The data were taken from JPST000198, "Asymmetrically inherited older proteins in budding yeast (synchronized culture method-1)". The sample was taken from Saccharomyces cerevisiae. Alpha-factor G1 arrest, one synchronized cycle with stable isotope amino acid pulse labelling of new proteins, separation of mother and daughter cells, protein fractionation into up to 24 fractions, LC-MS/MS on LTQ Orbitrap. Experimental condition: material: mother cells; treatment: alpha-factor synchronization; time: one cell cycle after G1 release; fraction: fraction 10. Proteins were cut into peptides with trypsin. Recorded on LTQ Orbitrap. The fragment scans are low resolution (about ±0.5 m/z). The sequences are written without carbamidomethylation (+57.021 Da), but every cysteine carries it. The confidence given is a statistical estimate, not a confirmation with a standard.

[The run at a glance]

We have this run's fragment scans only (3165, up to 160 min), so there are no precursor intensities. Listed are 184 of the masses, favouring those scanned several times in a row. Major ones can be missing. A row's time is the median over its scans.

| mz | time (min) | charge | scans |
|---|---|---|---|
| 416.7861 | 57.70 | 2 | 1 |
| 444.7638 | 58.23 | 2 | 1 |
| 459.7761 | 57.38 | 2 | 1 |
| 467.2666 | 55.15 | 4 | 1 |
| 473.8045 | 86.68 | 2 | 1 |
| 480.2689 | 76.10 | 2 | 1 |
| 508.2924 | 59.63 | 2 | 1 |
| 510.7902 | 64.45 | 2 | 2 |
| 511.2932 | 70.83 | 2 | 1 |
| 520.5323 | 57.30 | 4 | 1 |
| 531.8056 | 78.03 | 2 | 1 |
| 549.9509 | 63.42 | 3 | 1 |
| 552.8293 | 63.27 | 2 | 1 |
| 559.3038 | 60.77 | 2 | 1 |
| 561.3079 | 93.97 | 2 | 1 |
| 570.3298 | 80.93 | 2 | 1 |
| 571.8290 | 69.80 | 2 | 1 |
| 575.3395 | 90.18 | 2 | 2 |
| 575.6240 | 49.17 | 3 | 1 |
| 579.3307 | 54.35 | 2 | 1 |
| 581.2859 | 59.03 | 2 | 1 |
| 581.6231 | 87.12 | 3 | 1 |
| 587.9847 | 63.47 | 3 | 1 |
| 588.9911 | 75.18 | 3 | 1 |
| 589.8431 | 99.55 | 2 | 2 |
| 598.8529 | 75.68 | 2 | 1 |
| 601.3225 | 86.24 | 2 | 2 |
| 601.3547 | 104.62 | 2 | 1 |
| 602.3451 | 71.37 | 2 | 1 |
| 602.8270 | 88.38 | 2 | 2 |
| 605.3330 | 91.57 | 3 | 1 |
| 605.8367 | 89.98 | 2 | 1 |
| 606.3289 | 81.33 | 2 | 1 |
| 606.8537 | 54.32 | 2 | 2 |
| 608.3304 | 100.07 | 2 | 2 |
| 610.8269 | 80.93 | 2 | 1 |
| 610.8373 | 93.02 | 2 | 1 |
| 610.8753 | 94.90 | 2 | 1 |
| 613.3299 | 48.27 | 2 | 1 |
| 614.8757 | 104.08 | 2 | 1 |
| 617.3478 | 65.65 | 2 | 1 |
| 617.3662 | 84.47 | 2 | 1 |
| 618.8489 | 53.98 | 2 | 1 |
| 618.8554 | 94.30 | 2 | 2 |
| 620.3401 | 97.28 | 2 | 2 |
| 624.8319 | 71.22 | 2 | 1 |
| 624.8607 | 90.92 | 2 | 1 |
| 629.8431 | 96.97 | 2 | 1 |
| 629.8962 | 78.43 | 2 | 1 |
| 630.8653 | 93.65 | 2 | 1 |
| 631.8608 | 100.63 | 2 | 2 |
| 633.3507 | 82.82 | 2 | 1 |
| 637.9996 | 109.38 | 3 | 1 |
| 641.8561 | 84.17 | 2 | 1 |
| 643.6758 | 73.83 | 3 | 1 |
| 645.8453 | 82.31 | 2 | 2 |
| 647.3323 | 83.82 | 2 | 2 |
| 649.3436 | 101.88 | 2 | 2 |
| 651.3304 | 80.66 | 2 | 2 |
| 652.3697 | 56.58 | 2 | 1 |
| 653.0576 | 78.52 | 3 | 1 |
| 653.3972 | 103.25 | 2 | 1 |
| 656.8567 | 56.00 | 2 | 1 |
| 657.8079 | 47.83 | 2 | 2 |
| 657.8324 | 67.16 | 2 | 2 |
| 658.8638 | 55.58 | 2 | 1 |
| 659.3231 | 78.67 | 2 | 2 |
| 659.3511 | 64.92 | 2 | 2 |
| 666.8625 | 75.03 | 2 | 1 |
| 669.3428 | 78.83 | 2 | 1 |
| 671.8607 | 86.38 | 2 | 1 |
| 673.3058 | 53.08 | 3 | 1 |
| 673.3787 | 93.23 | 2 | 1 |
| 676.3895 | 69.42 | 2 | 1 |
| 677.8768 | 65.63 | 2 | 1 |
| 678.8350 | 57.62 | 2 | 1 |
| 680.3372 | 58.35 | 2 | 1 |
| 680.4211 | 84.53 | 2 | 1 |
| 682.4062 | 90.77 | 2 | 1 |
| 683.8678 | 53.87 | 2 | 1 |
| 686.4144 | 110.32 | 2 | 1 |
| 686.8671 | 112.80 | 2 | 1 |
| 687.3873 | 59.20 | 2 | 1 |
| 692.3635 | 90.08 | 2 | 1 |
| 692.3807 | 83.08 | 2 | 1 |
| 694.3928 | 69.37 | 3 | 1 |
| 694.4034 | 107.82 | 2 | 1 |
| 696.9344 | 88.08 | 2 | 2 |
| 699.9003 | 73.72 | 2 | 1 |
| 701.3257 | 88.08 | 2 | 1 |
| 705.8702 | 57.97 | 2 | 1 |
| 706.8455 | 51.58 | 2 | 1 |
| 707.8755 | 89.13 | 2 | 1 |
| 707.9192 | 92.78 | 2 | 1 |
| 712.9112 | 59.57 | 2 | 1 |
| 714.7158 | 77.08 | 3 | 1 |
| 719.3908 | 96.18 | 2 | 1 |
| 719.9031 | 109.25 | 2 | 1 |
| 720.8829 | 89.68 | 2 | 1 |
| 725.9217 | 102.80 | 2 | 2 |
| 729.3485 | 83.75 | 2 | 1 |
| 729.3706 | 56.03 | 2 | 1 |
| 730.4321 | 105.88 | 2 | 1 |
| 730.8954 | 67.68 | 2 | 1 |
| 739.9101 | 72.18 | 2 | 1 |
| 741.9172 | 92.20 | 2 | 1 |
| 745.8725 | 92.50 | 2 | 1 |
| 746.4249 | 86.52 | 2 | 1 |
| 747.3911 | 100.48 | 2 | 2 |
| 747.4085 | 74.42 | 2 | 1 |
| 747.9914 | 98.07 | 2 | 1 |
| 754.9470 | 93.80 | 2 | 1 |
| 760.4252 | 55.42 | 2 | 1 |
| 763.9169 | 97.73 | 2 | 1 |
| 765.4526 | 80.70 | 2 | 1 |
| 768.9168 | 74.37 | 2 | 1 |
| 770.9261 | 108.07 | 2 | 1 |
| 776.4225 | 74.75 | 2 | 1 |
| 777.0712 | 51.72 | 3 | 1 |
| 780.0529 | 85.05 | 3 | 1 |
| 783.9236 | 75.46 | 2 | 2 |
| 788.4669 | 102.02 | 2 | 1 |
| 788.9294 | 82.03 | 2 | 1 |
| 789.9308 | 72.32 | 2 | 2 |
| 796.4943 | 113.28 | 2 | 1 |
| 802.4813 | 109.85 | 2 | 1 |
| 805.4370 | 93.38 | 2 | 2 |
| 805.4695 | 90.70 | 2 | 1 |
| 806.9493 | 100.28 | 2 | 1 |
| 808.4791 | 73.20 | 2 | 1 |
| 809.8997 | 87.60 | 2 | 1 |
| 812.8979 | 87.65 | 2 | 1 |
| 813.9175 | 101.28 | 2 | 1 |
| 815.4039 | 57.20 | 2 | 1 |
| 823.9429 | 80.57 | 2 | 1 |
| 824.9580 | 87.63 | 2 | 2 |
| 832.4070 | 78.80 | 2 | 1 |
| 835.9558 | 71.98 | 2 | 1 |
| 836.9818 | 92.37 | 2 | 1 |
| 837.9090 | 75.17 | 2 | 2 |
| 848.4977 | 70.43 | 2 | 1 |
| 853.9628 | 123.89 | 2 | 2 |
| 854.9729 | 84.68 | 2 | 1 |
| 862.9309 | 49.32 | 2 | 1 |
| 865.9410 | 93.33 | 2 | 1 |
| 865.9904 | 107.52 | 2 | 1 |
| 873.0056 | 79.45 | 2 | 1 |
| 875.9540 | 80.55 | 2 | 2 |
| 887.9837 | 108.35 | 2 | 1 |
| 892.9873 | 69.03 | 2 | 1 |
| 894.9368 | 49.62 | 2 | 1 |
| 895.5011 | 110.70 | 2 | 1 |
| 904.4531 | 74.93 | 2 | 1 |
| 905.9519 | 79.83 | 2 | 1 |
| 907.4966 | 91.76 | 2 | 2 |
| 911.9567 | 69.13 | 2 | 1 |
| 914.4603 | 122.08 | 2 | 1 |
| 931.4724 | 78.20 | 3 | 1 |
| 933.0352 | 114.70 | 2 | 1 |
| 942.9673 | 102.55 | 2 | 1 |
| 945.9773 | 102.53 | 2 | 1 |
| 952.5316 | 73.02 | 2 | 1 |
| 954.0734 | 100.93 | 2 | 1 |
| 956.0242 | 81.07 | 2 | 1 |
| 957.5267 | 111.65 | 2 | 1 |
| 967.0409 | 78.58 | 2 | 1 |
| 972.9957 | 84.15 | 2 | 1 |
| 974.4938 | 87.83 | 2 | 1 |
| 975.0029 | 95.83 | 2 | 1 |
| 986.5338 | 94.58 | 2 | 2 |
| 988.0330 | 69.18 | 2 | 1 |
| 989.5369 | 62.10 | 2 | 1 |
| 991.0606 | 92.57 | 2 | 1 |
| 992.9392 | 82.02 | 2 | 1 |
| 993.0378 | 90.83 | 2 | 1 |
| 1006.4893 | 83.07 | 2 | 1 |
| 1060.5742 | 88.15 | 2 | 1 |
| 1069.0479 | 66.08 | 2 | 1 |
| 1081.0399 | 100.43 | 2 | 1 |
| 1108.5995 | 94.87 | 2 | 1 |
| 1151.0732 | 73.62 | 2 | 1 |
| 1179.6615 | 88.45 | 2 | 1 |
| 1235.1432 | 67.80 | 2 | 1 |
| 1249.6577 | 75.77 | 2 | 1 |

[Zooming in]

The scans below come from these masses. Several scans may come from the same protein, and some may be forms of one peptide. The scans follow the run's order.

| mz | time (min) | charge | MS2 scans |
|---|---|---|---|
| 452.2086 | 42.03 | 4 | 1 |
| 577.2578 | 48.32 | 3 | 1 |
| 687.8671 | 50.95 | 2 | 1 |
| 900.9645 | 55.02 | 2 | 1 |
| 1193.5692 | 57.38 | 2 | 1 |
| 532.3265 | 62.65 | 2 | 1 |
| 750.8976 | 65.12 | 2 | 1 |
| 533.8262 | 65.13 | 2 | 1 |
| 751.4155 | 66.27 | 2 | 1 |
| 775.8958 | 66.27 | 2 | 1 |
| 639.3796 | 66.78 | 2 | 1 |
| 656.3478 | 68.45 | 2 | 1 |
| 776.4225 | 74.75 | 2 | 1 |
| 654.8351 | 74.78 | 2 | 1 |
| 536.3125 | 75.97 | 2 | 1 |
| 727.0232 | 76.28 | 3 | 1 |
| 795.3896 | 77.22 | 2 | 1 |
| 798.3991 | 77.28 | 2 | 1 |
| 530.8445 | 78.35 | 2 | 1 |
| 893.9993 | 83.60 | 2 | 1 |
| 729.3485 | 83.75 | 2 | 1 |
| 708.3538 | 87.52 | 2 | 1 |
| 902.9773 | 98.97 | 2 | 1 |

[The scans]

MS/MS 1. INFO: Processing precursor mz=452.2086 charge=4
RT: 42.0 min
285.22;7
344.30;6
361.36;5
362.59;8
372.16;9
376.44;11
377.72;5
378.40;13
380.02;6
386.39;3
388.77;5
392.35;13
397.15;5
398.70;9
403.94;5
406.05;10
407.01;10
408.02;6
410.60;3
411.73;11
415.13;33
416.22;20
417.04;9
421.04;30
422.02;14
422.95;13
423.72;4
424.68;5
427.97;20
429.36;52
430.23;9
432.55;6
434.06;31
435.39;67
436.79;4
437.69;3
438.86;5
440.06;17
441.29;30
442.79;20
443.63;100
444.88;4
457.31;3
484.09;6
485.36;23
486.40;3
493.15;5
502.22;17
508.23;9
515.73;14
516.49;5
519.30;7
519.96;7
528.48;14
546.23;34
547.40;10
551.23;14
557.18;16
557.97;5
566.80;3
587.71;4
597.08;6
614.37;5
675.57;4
Explained peaks: 546.23 y4 | 528.48 y9^2 | 285.22 b2 | 485.36 b4 | 614.37 b5 | 376.44 b6^2 | 411.73 b7^2 | 515.73 b9^2 | 421.04 b11^3 | 557.18 y14^3 or b10-H2O^2 | 486.40 b4 iso1 | 547.40 y4 iso1
Candidates, best first: {"HFAEEHAAHTENAWR": 0.99}
Source protein: DNA-binding protein RAP1 (RAP1, P11938)

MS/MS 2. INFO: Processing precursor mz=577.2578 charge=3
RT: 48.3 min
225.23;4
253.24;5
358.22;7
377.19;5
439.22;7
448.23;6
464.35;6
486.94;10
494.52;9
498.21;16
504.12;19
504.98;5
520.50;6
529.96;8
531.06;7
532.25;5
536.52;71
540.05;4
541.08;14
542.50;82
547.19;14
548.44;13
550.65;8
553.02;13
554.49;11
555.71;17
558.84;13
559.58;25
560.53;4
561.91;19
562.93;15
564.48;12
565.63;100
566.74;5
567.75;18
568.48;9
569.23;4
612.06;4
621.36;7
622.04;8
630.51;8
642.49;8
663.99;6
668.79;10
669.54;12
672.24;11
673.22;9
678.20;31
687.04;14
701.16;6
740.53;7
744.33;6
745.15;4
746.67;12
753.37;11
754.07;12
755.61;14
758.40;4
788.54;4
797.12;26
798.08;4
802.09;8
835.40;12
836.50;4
Explained peaks: 358.22 y3 | 672.24 y6 | 835.40 y7 | 486.94 y8^2 | 753.37 y13^2 | 797.12 y14^2 | 225.23 b2 | 758.40 b7 | 529.96 b9^2 | 630.51 b11^2 | 687.04 b12^2 | 755.61 b13^2 | 504.12 b13^3 | 542.50 b14^3 or y9-H2O^2 | 678.20 b12-H2O^2 or b12-NH3^2 | 836.50 y7 iso1
Candidates, best first: {"HSYALGEHYNSLHDS": 0.99}
Source protein: OTU domain-containing protein 2 (OTU2, P38747)

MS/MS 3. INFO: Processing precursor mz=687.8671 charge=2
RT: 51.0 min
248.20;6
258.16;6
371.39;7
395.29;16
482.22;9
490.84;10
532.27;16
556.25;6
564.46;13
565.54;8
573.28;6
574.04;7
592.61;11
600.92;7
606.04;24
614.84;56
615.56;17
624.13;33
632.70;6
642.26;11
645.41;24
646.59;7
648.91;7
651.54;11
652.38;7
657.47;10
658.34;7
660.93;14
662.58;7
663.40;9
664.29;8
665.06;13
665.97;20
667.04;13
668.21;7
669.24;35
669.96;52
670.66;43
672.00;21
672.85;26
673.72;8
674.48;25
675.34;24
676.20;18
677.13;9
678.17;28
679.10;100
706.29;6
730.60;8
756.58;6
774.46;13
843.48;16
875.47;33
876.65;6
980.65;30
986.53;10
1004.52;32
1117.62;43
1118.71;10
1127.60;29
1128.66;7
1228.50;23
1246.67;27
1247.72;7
Explained peaks: 248.20 y2 | 395.29 y3 | 532.27 y4 | 645.41 y5 | 774.46 y6 | 875.47 y7 | 1004.52 y8 | 1117.62 y9 | 1246.67 y10 | 624.13 y10^2 | 258.16 b2 | 371.39 b3 | 843.48 b7 | 980.65 b8 | 490.84 b8^2 | 1127.60 b9 | 564.46 b9^2 | 756.58 y6-H2O | 986.53 y8-H2O | 482.22 b4-H2O | 573.28 a5 | 614.84 b10^2 or y10-H2O^2 | 679.10 p-H2O^2 | 646.59 y5 iso1 | 876.65 y7 iso1 | 1118.71 y9 iso1 | 1128.66 b9 iso1 | 1247.72 y10 iso1
Candidates, best first: {"KEIETEIHFTK": 0.99}
Source protein: Prolyl 3,4-dihydroxylase TPA1 (TPA1, P40032)

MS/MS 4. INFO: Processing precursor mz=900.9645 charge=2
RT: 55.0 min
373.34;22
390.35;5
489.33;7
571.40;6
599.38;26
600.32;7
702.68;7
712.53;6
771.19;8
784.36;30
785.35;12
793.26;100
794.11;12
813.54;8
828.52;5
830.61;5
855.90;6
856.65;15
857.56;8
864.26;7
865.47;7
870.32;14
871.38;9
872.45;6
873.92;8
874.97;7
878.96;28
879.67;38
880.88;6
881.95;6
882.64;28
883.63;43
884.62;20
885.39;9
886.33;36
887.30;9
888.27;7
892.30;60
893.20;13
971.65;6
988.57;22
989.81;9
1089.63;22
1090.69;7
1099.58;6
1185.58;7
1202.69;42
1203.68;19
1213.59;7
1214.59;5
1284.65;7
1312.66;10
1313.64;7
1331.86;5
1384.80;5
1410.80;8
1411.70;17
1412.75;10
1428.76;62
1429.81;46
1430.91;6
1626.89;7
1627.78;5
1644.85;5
Explained peaks: 390.35 y4 | 489.33 y5 | 830.61 y8 | 988.57 y10 | 1089.63 y11 | 1202.69 y12 | 1331.86 y13 | 1428.76 y14 | 793.26 y15^2 | 373.34 b3 | 599.38 b5 | 712.53 b6 | 1099.58 b10 | 1213.59 b11 | 1312.66 b12 | 1411.70 b13 | 1626.89 b16 | 1410.80 y14-H2O | 1284.65 a12 | 892.30 p-H2O^2 | 600.32 b5 iso1 | 1090.69 y11 iso1 | 1203.68 y12 iso1 | 1214.59 b11 iso1 | 1412.75 b13 iso1 | 1429.81 y14 iso1 | 1627.78 b16 iso1
Candidates, best first: {"SERPELTSAQNVVTGGR": 0.99}
Source protein: Probable electron transfer flavoprotein subunit alpha, mitochondrial (AIM45, Q12480)

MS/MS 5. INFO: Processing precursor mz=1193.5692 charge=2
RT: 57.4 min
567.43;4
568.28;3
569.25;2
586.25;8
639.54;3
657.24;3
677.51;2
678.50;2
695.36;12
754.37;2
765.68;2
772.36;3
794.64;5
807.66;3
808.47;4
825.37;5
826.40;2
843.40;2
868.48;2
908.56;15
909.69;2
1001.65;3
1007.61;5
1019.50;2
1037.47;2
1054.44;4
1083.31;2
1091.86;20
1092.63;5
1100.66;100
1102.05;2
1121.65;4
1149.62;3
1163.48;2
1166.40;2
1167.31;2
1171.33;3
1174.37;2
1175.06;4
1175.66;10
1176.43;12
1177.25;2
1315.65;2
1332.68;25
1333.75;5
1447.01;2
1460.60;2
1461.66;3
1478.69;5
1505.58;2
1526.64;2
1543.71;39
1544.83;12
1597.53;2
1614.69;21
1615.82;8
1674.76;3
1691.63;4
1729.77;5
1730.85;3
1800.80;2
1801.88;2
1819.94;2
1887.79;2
Explained peaks: 567.43 y4 | 695.36 y5 | 794.64 y6 | 908.56 y7 | 1007.61 y8 | 1121.65 y9 | 1332.68 y11 | 1543.71 y13 | 1614.69 y14 | 1729.77 y15 | 1800.80 y16 | 1887.79 y17 | 1001.65 y18^2 | 1100.66 y20^2 | 586.25 b6 | 657.24 b7 | 772.36 b8 | 843.40 b9 | 1054.44 b11 | 1478.69 b15 | 1691.63 b17 | 1819.94 b18 | 1526.64 y13-NH3 | 1091.86 y20-H2O^2 | 754.37 b8-H2O | 825.37 b9-H2O | 1037.47 b11-NH3 | 1461.66 b15-NH3 | 1674.76 b17-NH3 | 909.69 y7 iso1 | 1333.75 y11 iso1 | 1544.83 y13 iso1 | 1615.82 y14 iso1 | 1730.85 y15 iso1
Candidates, best first: {"SVPTNSADAPNPNNVNVQTQYR": 0.99}
Source protein: DNA-directed RNA polymerase III subunit RPC2 (RET1, P22276)

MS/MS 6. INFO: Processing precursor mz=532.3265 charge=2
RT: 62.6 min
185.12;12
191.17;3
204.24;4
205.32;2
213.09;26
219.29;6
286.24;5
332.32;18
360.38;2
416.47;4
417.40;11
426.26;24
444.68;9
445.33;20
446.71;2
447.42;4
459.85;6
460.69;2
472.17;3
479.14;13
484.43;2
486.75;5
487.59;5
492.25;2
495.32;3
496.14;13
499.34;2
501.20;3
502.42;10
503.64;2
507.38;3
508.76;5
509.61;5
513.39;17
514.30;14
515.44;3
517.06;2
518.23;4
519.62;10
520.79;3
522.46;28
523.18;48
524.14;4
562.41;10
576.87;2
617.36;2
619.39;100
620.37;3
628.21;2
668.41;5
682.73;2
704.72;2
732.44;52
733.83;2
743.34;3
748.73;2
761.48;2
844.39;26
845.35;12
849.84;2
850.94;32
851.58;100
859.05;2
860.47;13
Explained peaks: 204.24 y2 | 619.39 y6 | 732.44 y7 | 219.29 b2 | 445.33 b4 | 860.47 b8 | 191.17 a2 | 417.40 a4 | 617.36 a6 | 332.32 y3 or b3 | 523.18 p-H2O^2 | 620.37 y6 iso1
Candidates, best first: {"FALIISSKGK": 0.70}
Source protein: Putative uncharacterized membrane protein IRC2 (IRC2, A0A023PXB5), if the peptide is right

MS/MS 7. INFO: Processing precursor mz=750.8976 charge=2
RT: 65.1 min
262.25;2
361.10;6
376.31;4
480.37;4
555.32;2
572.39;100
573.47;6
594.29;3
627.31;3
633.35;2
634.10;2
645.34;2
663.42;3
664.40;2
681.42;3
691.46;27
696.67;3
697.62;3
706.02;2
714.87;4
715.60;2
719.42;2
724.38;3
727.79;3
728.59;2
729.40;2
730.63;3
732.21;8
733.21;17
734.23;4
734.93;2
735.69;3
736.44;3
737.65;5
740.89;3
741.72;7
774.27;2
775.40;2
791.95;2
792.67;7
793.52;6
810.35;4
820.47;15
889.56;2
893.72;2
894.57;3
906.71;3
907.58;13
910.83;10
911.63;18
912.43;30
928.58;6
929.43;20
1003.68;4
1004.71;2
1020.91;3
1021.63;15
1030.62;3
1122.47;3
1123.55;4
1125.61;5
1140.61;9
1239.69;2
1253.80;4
Explained peaks: 929.43 y8 | 911.63 y8-H2O | 912.43 y8-NH3 | 1125.61 y10-H2O | 572.39 b5 or y10^2
Candidates, best first: {"ENNTINLNRGLSR": 0.65}
Source protein: Protein ZDS1 (ZDS1, P50111), if the peptide is right

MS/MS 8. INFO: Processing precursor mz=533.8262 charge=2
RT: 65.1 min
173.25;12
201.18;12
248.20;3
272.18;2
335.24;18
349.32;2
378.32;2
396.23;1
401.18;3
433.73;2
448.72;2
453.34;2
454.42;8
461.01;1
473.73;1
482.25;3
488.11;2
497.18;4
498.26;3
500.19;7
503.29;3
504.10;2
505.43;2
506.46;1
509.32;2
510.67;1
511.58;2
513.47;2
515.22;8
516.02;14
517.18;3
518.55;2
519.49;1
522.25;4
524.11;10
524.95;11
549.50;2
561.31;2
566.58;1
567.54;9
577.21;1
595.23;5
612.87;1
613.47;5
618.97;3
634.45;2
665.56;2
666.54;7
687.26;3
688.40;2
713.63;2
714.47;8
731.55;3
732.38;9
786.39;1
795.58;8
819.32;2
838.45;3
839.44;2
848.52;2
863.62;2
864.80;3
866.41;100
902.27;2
Explained peaks: 454.42 y4 | 567.54 y5 | 666.54 y6 | 866.41 y8 | 201.18 b2 | 272.18 b3 | 401.18 b4 | 613.47 b6 | 482.25 b5-H2O | 173.25 a2 | 524.95 p-H2O^2
Candidates, best first: {"TVAEVILSTK(+6.02)": 0.99}
Source protein: Ribosomal RNA-processing protein 12 (RRP12, Q12754)

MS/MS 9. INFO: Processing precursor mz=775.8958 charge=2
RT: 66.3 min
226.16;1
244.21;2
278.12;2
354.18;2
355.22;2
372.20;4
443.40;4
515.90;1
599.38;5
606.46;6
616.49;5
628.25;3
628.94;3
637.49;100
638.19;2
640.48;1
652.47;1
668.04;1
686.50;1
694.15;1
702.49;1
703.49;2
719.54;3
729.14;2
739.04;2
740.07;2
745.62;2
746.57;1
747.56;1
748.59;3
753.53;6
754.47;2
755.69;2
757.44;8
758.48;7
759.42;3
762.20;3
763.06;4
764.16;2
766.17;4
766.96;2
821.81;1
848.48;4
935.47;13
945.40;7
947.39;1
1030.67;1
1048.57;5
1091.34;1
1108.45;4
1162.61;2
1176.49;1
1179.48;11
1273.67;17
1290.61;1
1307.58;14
Explained peaks: 244.21 y2 | 372.20 y3 | 443.40 y4 | 606.46 y5 | 719.54 y6 | 848.48 y7 | 935.47 y8 | 1048.57 y9 | 1273.67 y11 | 637.49 y11^2 | 278.12 b2 | 616.49 b5 | 945.40 b8 | 1108.45 b9 | 1179.48 b10 | 1307.58 b11 | 355.22 y3-NH3 | 599.38 b5-NH3 | 1162.61 b10-NH3
Candidates, best first: {"YNPQLSELYAQPK": 0.99}
Source protein: Type 2A phosphatase-associated protein 42 (TAP42, Q04372)

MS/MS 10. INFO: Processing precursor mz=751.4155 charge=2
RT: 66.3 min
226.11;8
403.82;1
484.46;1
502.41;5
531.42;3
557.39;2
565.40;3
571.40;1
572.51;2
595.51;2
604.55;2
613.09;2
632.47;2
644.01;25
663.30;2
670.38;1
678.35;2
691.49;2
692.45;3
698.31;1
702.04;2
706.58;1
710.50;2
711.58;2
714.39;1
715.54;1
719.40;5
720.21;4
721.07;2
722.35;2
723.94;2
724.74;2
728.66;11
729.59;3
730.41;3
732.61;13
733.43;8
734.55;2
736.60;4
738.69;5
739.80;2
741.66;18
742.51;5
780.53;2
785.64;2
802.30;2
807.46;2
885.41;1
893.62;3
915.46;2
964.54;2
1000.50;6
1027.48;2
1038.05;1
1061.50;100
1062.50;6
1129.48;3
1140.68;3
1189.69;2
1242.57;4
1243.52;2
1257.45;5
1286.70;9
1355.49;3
Explained peaks: 502.41 y4 | 730.41 y6 | 893.62 y7 | 964.54 y8 | 1061.50 y9 | 531.42 y9^2 | 1189.69 y10 | 1286.70 y11 | 644.01 y11^2 | 885.41 b8 | 1000.50 b9 | 1129.48 b10 | 1242.57 b11 | 1062.50 y9 iso1 | 1243.52 b11 iso1
Candidates, best first: {"TNPKPAYIDELIK": 0.99}
Source protein: Phosphopantothenate--cysteine ligase CAB2 (CAB2, P40506)

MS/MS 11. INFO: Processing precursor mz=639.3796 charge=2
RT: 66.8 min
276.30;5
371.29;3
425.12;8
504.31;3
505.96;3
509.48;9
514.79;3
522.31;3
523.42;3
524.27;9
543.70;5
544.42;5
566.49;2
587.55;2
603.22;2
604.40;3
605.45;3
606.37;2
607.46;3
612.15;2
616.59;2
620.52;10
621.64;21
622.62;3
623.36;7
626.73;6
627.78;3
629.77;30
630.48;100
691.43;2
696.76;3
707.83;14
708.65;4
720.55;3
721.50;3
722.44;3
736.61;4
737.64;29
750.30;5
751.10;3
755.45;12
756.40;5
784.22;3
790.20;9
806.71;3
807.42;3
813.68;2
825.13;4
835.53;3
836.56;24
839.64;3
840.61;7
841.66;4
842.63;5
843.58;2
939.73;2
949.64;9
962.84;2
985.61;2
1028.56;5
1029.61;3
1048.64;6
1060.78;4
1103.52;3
Explained peaks: 509.48 y4 | 737.64 y6 | 836.56 y7 | 949.64 y8 | 1048.64 y9 | 620.52 y5-H2O | 720.55 y6-NH3 | 524.27 b5-NH3 | 623.36 b6-NH3 | 630.48 p-H2O^2
Candidates, best first: {"QTVIVVENLTR(+6.02)": 0.99}
Source protein: [NU+] prion formation protein 1 (NEW1, Q08972)

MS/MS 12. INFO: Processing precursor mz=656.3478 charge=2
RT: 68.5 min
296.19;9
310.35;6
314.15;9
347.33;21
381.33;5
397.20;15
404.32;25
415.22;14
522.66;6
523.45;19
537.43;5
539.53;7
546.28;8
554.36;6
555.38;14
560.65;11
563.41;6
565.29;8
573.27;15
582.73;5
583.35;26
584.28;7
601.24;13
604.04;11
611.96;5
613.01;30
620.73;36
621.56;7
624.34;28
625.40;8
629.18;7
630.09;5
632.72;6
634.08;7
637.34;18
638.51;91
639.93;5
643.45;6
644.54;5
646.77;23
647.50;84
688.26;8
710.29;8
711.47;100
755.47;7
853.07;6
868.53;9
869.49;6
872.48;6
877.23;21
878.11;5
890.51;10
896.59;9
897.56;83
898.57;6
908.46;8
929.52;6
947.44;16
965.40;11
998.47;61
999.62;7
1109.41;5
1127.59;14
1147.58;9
Explained peaks: 523.45 y5 | 624.34 y6 | 711.47 y7 | 897.56 y8 | 998.47 y9 | 1127.59 y10 | 613.01 y11^2 | 314.15 b3 | 415.22 b4 | 601.24 b5 | 688.26 b6 | 347.33 y7-H2O^2 | 555.38 y10-H2O^2 | 296.19 b3-H2O | 397.20 b4-H2O | 583.35 b5-H2O | 573.27 a5 | 647.50 p-H2O^2 | 625.40 y6 iso1 | 898.57 y8 iso1 | 999.62 y9 iso1
Candidates, best first: {"SPETWSTLGSIK(+6.02)": 0.99}
Source protein: Assembly chaperone of RPL4 (ACL4, Q03771)

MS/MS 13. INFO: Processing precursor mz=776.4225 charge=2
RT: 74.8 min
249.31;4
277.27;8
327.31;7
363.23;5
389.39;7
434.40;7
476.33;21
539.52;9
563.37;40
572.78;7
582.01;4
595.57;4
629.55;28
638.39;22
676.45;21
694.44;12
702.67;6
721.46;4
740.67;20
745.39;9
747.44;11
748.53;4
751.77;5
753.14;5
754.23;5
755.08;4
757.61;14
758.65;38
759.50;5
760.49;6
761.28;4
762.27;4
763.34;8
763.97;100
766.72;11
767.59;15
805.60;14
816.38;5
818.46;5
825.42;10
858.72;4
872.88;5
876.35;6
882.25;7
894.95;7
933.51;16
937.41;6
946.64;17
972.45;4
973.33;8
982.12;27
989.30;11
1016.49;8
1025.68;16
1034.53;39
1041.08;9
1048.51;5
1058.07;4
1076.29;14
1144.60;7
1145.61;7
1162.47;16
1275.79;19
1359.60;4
Explained peaks: 389.39 y3 | 476.33 y4 | 563.37 y5 | 676.45 y6 | 805.60 y7 | 933.51 y8 | 1034.53 y9 | 1162.47 y10 | 582.01 y10^2 | 1275.79 y11 | 638.39 y11^2 | 277.27 b2 | 747.44 b6 | 876.35 b7 | 1016.49 y9-H2O | 1144.60 y10-H2O | 629.55 y11-H2O^2 | 972.45 b8-NH3 | 249.31 a2 | 1048.51 a9 | 767.59 p-H2O^2 | 748.53 b6 iso1
Candidates, best first: {"YILQTQELSSTLR": 0.99}
Source protein: Pre-mRNA-splicing factor CWC22 (CWC22, P53333)

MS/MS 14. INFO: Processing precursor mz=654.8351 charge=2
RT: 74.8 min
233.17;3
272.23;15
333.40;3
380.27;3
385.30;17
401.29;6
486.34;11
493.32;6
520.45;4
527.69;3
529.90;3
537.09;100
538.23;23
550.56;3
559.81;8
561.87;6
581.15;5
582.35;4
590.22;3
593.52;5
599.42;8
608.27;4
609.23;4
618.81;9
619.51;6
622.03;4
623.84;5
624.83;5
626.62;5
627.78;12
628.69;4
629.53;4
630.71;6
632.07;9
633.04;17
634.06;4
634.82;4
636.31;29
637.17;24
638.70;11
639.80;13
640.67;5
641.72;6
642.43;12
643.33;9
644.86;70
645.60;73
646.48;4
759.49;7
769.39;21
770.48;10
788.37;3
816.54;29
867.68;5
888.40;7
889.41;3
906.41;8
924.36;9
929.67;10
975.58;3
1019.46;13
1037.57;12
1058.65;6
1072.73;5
Explained peaks: 272.23 y2 | 385.30 y3 | 486.34 y4 | 599.42 y5 | 759.49 y6 | 816.54 y7 | 929.67 y8 | 1058.65 y9 | 529.90 y9^2 | 493.32 b4 | 924.36 b8 | 1037.57 b9 | 233.17 b2-H2O | 906.41 b8-H2O | 1019.46 b9-H2O | 645.60 p-H2O^2
Candidates, best first: {"YSELGCLTLPR": 0.99}
Source protein: Protein ECM25 (ECM25, P32525)

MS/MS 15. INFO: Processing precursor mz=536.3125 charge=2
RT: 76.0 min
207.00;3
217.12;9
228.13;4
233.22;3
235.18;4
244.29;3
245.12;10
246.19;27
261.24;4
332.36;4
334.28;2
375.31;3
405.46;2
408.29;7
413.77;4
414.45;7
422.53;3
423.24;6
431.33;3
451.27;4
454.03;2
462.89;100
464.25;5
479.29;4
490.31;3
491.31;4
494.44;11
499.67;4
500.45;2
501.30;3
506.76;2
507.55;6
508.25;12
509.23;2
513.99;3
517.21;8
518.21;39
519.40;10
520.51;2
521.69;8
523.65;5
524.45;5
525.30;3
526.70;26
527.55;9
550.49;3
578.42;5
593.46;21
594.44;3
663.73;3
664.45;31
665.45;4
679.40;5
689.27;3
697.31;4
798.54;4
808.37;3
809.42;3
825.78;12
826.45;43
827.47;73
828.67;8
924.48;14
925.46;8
Explained peaks: 494.44 y4 | 593.46 y5 | 664.45 y6 | 827.47 y7 | 924.48 y8 | 462.89 y8^2 | 245.12 b2 | 408.29 b3 | 479.29 b4 | 578.42 b5 | 235.18 y2-NH3 | 217.12 a2 | 594.44 y5 iso1 | 665.45 y6 iso1 | 828.67 y7 iso1 | 925.46 y8 iso1
Candidates, best first: {"FPYAVLEVK(+6.02)": 0.98}
Source protein: Vacuolar transporter chaperone complex subunit 4 (VTC4, P47075)

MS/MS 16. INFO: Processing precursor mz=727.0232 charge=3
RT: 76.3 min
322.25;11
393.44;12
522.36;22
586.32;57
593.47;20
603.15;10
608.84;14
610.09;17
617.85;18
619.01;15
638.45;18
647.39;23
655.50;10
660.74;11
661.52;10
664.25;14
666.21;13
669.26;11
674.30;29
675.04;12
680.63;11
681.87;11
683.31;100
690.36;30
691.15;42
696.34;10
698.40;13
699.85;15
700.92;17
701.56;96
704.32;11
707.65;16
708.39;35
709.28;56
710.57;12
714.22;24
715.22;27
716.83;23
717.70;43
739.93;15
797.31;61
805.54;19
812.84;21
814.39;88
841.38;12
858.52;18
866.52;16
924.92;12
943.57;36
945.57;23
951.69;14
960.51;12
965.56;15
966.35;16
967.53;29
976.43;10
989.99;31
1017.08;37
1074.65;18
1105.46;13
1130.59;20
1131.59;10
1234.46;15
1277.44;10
Explained peaks: 586.32 y6 | 701.56 y7 | 814.39 y8 | 943.57 y9 | 1074.65 y10 | 1234.46 y11 | 617.85 y11^2 | 717.70 y13^2 | 976.43 y18^2 | 858.52 b8 | 945.57 b9 | 1105.46 b10 | 683.31 b12^2 | 739.93 b13^2 | 797.31 b14^2 | 924.92 b17^2 | 960.51 b18^2 | 1017.08 b19^2 | 841.38 b8-NH3 | 951.69 b18-H2O^2
Candidates, best first: {"KVTGMNNLSCMEIDPSAALK": 0.99}
Source protein: ATPase GET3 (GET3, Q12154)

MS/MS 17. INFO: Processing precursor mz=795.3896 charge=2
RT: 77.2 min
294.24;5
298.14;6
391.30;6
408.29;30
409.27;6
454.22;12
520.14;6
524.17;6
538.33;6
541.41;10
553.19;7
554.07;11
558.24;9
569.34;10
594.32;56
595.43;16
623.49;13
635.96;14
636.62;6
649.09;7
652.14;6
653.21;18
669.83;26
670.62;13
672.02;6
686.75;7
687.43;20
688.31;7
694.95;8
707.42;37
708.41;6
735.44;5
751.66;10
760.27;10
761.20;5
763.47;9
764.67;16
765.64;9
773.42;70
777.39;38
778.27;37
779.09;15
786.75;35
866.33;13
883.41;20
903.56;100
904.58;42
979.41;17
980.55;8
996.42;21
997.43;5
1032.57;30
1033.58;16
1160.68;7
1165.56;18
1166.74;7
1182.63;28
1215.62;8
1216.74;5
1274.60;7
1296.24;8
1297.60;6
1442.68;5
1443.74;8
Explained peaks: 294.24 y2 | 408.29 y3 | 594.32 y4 | 707.42 y5 | 903.56 y7 | 1032.57 y8 | 1160.68 y9 | 1274.60 y10 | 694.95 y11^2 | 558.24 b5 | 687.43 b6 | 883.41 b8 | 996.42 b9 | 1182.63 b10 | 1443.74 b12 | 391.30 y3-NH3 | 298.14 b3-H2O | 866.33 b8-NH3 | 979.41 b9-NH3 | 1165.56 b10-NH3 | 786.75 p-H2O^2 | 409.27 y3 iso1 | 595.43 y4 iso1 | 688.31 b6 iso1 | 708.41 y5 iso1 | 904.58 y7 iso1 | 980.55 b9-NH3 iso1 | 997.43 b9 iso1 | 1033.58 y8 iso1 | 1166.74 b10-NH3 iso1
Candidates, best first: {"SNNNQEPVLWNFK": 0.99}
Source protein: Protein transport protein TIP20 (TIP20, P33891)

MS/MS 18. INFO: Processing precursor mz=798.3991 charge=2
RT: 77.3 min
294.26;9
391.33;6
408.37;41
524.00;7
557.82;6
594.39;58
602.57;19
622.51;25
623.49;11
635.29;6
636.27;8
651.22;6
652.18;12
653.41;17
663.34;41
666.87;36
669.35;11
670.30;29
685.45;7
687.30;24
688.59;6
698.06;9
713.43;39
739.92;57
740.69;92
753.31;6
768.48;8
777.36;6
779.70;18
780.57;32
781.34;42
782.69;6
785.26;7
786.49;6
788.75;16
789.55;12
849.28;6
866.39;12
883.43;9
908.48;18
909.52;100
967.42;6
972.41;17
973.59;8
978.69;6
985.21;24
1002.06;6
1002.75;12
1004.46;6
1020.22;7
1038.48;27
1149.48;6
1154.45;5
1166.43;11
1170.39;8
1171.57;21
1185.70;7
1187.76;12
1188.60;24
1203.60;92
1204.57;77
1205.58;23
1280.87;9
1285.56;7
Relative to scan 17, the neutral mass is about 6.02 Da heavier. The peaks in common include scan 17's b6 and b8. Shifted by that mass: that scan's y5 to 713.43, y7 to 909.52, y8 to 1038.48, y9 to 1166.43, y10 to 1280.87.
Explained peaks: 713.43 y5 | 909.52 y7 | 1038.48 y8 | 1166.43 y9 | 1280.87 y10 | 698.06 y11^2 | 687.30 b6 | 883.43 b8 | 1149.48 y9-NH3 | 669.35 b6-H2O | 670.30 b6-NH3 | 866.39 b8-NH3
Candidates, best first: {"SNNNQEPVLWNFK(+6.02)": 0.99}
Source protein: Protein transport protein TIP20 (TIP20, P33891)

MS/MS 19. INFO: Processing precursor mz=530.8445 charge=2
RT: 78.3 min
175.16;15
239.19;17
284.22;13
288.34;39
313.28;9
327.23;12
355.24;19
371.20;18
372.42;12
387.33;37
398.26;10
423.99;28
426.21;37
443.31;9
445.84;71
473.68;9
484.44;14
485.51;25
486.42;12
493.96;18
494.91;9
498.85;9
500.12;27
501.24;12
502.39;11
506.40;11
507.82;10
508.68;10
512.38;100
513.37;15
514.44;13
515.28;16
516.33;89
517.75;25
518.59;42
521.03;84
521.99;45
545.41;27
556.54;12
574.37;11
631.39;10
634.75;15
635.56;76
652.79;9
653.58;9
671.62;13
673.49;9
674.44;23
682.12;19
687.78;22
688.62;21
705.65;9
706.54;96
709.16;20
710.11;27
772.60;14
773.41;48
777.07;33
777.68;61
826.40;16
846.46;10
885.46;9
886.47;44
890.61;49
Explained peaks: 635.56 y5 | 706.54 y6 | 777.68 y7 | 890.61 y8 | 445.84 y8^2 | 284.22 b3 | 355.24 b4 | 426.21 b5 | 327.23 a4
Candidates, best first: {"VAIAALEVIR(+6.02)": 0.99}
Source protein: Ornithine aminotransferase (CAR2, P07991)

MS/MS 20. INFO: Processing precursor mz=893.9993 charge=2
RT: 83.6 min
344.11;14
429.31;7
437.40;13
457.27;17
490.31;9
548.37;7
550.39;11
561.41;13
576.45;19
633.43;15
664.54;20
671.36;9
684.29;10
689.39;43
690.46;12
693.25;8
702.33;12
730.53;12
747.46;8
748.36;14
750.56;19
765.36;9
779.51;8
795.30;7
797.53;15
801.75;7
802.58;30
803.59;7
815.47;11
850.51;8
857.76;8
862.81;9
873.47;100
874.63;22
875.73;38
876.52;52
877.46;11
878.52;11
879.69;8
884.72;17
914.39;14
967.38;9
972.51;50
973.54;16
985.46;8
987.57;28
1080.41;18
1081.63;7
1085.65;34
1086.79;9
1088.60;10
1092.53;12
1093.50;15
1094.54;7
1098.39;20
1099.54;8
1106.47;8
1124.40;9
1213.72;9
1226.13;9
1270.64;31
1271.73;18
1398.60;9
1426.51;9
Explained peaks: 490.31 y4 | 561.41 y5 | 689.39 y6 | 802.58 y7 | 873.47 y8 | 437.40 y8^2 | 972.51 y9 | 1085.65 y10 | 1213.72 y11 | 1270.64 y12 | 1398.60 y13 | 750.56 y14^2 | 702.33 b7 | 815.47 b8 | 914.39 b9 | 985.46 b10 | 1098.39 b11 | 1426.51 b14 | 344.11 y3-NH3 | 671.36 y6-H2O | 684.29 b7-H2O | 967.38 b10-H2O | 690.46 y6 iso1 | 803.59 y7 iso1 | 874.63 y8 iso1 | 973.54 y9 iso1 | 1086.79 y10 iso1 | 1099.54 b11 iso1 | 1271.73 y12 iso1
Candidates, best first: {"TSVTQGQLVAIQAELTK": 0.99}
Source protein: Protein BIM1 (BIM1, P40013)

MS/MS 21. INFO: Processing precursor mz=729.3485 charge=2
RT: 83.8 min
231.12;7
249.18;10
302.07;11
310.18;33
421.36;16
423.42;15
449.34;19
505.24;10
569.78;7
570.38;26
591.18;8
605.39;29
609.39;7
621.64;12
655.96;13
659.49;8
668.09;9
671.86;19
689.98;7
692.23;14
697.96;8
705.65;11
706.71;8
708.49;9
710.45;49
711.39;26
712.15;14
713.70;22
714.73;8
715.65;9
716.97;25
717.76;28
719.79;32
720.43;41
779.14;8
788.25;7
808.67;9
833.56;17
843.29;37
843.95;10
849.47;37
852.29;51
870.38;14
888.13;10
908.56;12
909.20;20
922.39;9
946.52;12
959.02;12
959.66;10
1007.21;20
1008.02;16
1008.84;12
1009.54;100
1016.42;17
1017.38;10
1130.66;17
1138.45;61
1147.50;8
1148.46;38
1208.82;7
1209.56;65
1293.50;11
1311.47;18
Explained peaks: 849.47 y6 | 1009.54 y7 | 505.24 y7^2 | 1138.45 y8 | 569.78 y8^2 | 1209.56 y9 | 605.39 y9^2 | 655.96 y10^2 | 249.18 b2 | 449.34 b4 | 609.39 b5 | 231.12 b2-H2O | 302.07 b3-H2O | 591.18 b5-H2O | 720.43 p-H2O^2
Candidates, best first: {"FTAECLCFIYK(+6.02)": 0.99}
Source protein: 1,3-beta-glucan synthase component FKS1 (FKS1, P38631)

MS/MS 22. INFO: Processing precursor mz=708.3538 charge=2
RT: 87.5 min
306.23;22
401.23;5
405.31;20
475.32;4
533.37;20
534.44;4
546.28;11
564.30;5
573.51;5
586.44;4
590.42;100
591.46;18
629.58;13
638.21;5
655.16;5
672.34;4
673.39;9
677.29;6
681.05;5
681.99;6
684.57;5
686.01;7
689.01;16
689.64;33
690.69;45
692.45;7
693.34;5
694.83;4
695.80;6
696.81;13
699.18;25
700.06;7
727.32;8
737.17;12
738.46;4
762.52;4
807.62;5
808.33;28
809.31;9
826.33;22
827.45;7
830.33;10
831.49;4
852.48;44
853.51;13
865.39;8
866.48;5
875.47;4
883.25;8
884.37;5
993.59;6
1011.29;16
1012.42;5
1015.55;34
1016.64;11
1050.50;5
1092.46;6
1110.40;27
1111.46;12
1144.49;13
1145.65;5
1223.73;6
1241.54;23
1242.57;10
Explained peaks: 306.23 y2 | 405.31 y3 | 533.37 y4 | 590.42 y5 | 689.64 y6 | 852.48 y7 | 1015.55 y8 | 1144.49 y9 | 629.58 y10^2 | 401.23 b4 | 564.30 b5 | 727.32 b6 | 826.33 b7 | 883.25 b8 | 1011.29 b9 | 1110.40 b10 | 1241.54 b11 | 672.34 y6-NH3 | 546.28 b5-H2O | 808.33 b7-H2O | 865.39 b8-H2O | 993.59 b9-H2O | 1092.46 b10-H2O | 1223.73 b11-H2O | 534.44 y4 iso1 | 591.46 y5 iso1 | 809.31 b7-H2O iso1 | 827.45 b7 iso1 | 853.51 y7 iso1 | 866.48 b8-H2O iso1 | 884.37 b8 iso1 | 1012.42 b9 iso1 | 1016.64 y8 iso1 | 1111.46 b10 iso1 | 1145.65 y9 iso1 | 1242.57 b11 iso1
Candidates, best first: {"ASIEYYVGQVMR": 0.99}
Source protein: Exosome complex exonuclease DIS3 (DIS3, Q08162)

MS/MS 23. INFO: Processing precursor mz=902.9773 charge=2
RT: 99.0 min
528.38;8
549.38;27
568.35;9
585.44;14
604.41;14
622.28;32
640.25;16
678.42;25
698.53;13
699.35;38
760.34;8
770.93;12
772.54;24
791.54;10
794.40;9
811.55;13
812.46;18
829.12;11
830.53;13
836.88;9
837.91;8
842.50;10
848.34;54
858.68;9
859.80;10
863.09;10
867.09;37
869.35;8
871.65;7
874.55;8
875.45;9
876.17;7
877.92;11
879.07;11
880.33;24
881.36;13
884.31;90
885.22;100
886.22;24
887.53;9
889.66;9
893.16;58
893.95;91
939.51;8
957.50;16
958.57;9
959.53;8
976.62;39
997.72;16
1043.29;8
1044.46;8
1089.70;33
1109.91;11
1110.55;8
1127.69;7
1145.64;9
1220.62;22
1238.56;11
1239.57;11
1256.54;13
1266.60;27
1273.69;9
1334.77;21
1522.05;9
Explained peaks: 549.38 y5 | 678.42 y6 | 791.54 y7 | 848.34 y8 | 976.62 y9 | 1089.70 y10 | 1220.62 y11 | 1334.77 y12 | 585.44 b5 | 957.50 b8 | 1127.69 b10 | 1256.54 b11 | 568.35 b5-NH3 | 699.35 b6-NH3 | 811.55 b7-H2O | 812.46 b7-NH3 | 939.51 b8-H2O | 1110.55 b10-NH3 | 1239.57 b11-NH3 | 893.95 p-H2O^2
Candidates, best first: {"QTQLNMLQGLESTITK": 0.99}
Source protein: 1-phosphatidylinositol 3-phosphate 5-kinase FAB1 (FAB1, P34756)

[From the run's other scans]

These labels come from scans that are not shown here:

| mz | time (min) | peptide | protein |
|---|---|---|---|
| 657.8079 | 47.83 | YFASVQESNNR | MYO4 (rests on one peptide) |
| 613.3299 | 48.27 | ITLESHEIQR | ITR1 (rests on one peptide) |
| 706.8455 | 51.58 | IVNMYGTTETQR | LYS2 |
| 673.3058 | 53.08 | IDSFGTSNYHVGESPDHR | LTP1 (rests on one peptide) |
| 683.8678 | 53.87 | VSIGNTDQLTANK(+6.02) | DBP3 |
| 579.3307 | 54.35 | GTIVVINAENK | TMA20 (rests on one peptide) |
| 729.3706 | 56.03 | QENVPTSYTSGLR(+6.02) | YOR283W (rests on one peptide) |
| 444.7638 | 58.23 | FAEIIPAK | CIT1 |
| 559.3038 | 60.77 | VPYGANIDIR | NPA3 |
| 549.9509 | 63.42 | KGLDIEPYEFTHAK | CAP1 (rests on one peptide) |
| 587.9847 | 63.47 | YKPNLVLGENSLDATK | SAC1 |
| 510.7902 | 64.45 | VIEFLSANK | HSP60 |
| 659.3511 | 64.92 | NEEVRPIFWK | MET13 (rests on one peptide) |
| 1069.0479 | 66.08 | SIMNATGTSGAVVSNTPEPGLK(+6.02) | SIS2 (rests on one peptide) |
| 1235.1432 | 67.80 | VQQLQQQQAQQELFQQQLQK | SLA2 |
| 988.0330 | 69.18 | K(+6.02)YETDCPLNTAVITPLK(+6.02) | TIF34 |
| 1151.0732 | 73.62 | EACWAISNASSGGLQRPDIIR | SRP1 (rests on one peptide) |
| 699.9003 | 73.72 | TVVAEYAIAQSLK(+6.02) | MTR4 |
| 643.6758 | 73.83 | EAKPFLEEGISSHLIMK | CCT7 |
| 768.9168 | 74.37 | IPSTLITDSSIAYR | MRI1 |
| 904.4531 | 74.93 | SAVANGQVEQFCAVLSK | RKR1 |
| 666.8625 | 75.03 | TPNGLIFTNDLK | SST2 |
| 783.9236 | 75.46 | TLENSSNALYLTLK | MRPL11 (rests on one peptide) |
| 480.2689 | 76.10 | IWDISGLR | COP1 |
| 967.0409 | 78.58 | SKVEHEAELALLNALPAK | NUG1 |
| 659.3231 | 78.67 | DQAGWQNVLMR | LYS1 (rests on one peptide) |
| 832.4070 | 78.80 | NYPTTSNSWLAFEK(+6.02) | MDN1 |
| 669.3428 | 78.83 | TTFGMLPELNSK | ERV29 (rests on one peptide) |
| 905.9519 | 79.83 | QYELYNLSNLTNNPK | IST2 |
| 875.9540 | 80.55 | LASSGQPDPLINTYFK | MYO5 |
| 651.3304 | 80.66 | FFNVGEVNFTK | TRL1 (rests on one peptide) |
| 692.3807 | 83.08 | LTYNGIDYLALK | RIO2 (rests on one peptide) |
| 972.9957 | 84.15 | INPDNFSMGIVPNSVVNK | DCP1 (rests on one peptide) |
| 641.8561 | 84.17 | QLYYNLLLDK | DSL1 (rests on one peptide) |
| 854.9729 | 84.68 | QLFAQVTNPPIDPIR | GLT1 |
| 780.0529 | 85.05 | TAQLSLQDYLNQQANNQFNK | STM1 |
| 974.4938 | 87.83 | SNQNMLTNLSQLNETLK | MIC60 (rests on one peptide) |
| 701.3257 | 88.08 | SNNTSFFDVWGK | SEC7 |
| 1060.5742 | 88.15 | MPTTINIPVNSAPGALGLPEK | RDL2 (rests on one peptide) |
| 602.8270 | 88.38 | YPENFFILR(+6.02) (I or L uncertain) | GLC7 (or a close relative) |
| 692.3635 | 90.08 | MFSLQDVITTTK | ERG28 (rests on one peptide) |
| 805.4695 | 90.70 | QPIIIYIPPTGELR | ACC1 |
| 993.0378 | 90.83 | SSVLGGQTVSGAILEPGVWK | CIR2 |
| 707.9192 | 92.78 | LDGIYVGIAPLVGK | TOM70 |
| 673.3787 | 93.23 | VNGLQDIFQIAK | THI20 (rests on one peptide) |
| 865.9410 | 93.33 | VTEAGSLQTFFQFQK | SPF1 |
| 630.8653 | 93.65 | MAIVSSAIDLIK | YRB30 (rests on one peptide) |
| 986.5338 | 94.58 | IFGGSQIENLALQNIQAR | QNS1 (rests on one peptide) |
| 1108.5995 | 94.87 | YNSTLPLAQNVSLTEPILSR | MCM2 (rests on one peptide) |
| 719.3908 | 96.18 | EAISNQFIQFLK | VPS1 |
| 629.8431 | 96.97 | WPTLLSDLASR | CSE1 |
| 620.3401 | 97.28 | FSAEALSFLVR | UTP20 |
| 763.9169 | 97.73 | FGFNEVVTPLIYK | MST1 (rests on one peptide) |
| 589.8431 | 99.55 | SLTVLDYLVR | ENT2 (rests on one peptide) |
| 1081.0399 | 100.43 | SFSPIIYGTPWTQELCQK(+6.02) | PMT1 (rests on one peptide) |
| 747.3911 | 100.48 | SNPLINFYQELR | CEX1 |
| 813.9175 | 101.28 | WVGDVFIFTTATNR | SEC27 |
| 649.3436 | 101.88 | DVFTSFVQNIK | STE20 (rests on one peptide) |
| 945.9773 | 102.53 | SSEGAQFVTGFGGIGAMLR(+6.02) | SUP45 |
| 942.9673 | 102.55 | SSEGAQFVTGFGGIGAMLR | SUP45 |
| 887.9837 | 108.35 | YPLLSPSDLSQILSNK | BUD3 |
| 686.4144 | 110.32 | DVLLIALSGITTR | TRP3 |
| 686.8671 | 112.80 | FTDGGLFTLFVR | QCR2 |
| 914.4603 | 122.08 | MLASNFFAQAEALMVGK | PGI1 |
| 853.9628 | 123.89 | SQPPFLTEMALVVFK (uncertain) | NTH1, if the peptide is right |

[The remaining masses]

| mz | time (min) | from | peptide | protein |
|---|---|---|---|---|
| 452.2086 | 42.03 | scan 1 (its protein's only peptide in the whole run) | HFAEEHAAHTENAWR | RAP1 (rests on one peptide) |
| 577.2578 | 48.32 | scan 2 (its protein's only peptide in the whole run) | HSYALGEHYNSLHDS | OTU2 (rests on one peptide) |
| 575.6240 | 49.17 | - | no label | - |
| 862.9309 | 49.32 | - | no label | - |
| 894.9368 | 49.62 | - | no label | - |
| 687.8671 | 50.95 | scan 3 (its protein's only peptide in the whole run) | KEIETEIHFTK | TPA1 (rests on one peptide) |
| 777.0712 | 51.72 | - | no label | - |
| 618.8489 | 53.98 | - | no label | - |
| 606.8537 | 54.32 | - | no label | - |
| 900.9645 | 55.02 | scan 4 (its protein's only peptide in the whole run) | SERPELTSAQNVVTGGR | AIM45 (rests on one peptide) |
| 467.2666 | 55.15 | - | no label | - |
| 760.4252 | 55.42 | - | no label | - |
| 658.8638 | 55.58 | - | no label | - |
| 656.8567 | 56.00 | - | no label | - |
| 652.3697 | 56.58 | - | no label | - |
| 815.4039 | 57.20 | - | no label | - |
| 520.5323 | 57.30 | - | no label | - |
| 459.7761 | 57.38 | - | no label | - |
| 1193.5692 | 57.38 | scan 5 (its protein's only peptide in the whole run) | SVPTNSADAPNPNNVNVQTQYR | RET1 (rests on one peptide) |
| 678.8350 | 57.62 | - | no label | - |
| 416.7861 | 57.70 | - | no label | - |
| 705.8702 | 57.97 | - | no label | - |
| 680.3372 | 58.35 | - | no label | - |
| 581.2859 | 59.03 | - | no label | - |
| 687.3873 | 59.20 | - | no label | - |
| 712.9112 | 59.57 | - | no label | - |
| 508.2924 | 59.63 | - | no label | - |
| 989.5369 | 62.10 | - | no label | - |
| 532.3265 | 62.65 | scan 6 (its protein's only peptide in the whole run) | FALIISSKGK (uncertain) | IRC2, if the peptide is right (rests on one peptide) |
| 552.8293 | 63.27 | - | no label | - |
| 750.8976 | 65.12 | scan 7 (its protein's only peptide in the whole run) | ENNTINLNRGLSR (uncertain) | ZDS1, if the peptide is right (rests on one peptide) |
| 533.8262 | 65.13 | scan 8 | TVAEVILSTK(+6.02) | RRP12 |
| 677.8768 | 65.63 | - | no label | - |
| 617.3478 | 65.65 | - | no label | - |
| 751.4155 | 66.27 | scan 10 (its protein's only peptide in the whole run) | TNPKPAYIDELIK | CAB2 (rests on one peptide) |
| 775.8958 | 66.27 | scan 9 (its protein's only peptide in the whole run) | YNPQLSELYAQPK | TAP42 (rests on one peptide) |
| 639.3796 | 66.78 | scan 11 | QTVIVVENLTR(+6.02) | NEW1 |
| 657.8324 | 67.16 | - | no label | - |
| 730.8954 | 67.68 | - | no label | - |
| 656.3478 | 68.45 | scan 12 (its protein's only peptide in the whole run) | SPETWSTLGSIK(+6.02) | ACL4 (rests on one peptide) |
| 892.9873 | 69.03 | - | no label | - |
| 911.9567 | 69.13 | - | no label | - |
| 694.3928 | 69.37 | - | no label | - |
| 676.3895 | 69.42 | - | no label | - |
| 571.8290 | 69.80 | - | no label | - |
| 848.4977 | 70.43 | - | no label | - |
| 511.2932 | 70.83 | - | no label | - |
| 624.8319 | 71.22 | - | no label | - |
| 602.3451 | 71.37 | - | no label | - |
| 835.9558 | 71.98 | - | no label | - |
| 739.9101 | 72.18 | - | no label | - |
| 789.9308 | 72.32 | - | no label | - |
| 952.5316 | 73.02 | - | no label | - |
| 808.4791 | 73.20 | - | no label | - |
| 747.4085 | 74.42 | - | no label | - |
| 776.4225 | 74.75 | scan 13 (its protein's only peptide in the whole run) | YILQTQELSSTLR | CWC22 (rests on one peptide) |
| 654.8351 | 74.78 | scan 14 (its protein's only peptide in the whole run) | YSELGCLTLPR | ECM25 (rests on one peptide) |
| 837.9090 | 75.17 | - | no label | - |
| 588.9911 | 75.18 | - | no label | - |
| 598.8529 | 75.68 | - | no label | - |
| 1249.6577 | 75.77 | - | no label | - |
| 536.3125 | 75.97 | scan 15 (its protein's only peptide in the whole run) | FPYAVLEVK(+6.02) | VTC4 (rests on one peptide) |
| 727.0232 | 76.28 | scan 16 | KVTGMNNLSCMEIDPSAALK | GET3 |
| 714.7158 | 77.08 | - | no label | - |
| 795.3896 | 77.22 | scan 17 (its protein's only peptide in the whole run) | SNNNQEPVLWNFK | TIP20 (rests on one peptide) |
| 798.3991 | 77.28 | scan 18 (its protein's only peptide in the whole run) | SNNNQEPVLWNFK(+6.02) | TIP20 (rests on one peptide) |
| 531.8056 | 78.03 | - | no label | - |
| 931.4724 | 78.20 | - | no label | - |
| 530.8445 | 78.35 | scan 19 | VAIAALEVIR(+6.02) | CAR2 |
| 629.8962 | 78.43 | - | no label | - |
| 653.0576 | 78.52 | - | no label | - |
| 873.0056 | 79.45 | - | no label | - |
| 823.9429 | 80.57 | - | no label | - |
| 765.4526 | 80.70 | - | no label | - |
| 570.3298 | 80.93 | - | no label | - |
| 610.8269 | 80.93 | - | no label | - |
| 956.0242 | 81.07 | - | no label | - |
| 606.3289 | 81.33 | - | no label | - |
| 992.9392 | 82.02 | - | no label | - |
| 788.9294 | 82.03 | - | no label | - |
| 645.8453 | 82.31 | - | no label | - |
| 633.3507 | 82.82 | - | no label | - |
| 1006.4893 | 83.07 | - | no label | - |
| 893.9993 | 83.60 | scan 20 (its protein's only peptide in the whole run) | TSVTQGQLVAIQAELTK | BIM1 (rests on one peptide) |
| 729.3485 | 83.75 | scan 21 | FTAECLCFIYK(+6.02) | FKS1 |
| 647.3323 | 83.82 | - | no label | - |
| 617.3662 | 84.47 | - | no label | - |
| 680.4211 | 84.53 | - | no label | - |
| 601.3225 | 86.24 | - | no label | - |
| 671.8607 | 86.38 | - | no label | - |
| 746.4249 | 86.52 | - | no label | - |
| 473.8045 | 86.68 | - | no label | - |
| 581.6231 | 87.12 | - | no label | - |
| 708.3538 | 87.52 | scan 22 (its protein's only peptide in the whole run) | ASIEYYVGQVMR | DIS3 (rests on one peptide) |
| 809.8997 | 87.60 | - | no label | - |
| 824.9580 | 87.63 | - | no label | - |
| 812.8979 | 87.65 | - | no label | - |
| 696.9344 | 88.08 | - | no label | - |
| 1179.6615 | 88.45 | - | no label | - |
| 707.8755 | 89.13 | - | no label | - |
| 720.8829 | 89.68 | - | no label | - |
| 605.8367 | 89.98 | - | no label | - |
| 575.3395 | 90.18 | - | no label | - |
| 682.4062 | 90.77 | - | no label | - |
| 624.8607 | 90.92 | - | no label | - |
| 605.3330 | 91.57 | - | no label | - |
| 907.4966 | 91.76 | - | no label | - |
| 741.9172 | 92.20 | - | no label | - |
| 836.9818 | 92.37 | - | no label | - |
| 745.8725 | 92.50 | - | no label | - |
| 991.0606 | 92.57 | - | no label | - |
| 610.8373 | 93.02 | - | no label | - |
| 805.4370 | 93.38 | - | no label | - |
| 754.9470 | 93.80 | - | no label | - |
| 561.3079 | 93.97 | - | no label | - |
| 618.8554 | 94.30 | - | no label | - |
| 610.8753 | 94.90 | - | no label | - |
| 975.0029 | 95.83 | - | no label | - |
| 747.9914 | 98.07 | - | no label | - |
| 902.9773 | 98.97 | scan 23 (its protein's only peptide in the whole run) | QTQLNMLQGLESTITK | FAB1 (rests on one peptide) |
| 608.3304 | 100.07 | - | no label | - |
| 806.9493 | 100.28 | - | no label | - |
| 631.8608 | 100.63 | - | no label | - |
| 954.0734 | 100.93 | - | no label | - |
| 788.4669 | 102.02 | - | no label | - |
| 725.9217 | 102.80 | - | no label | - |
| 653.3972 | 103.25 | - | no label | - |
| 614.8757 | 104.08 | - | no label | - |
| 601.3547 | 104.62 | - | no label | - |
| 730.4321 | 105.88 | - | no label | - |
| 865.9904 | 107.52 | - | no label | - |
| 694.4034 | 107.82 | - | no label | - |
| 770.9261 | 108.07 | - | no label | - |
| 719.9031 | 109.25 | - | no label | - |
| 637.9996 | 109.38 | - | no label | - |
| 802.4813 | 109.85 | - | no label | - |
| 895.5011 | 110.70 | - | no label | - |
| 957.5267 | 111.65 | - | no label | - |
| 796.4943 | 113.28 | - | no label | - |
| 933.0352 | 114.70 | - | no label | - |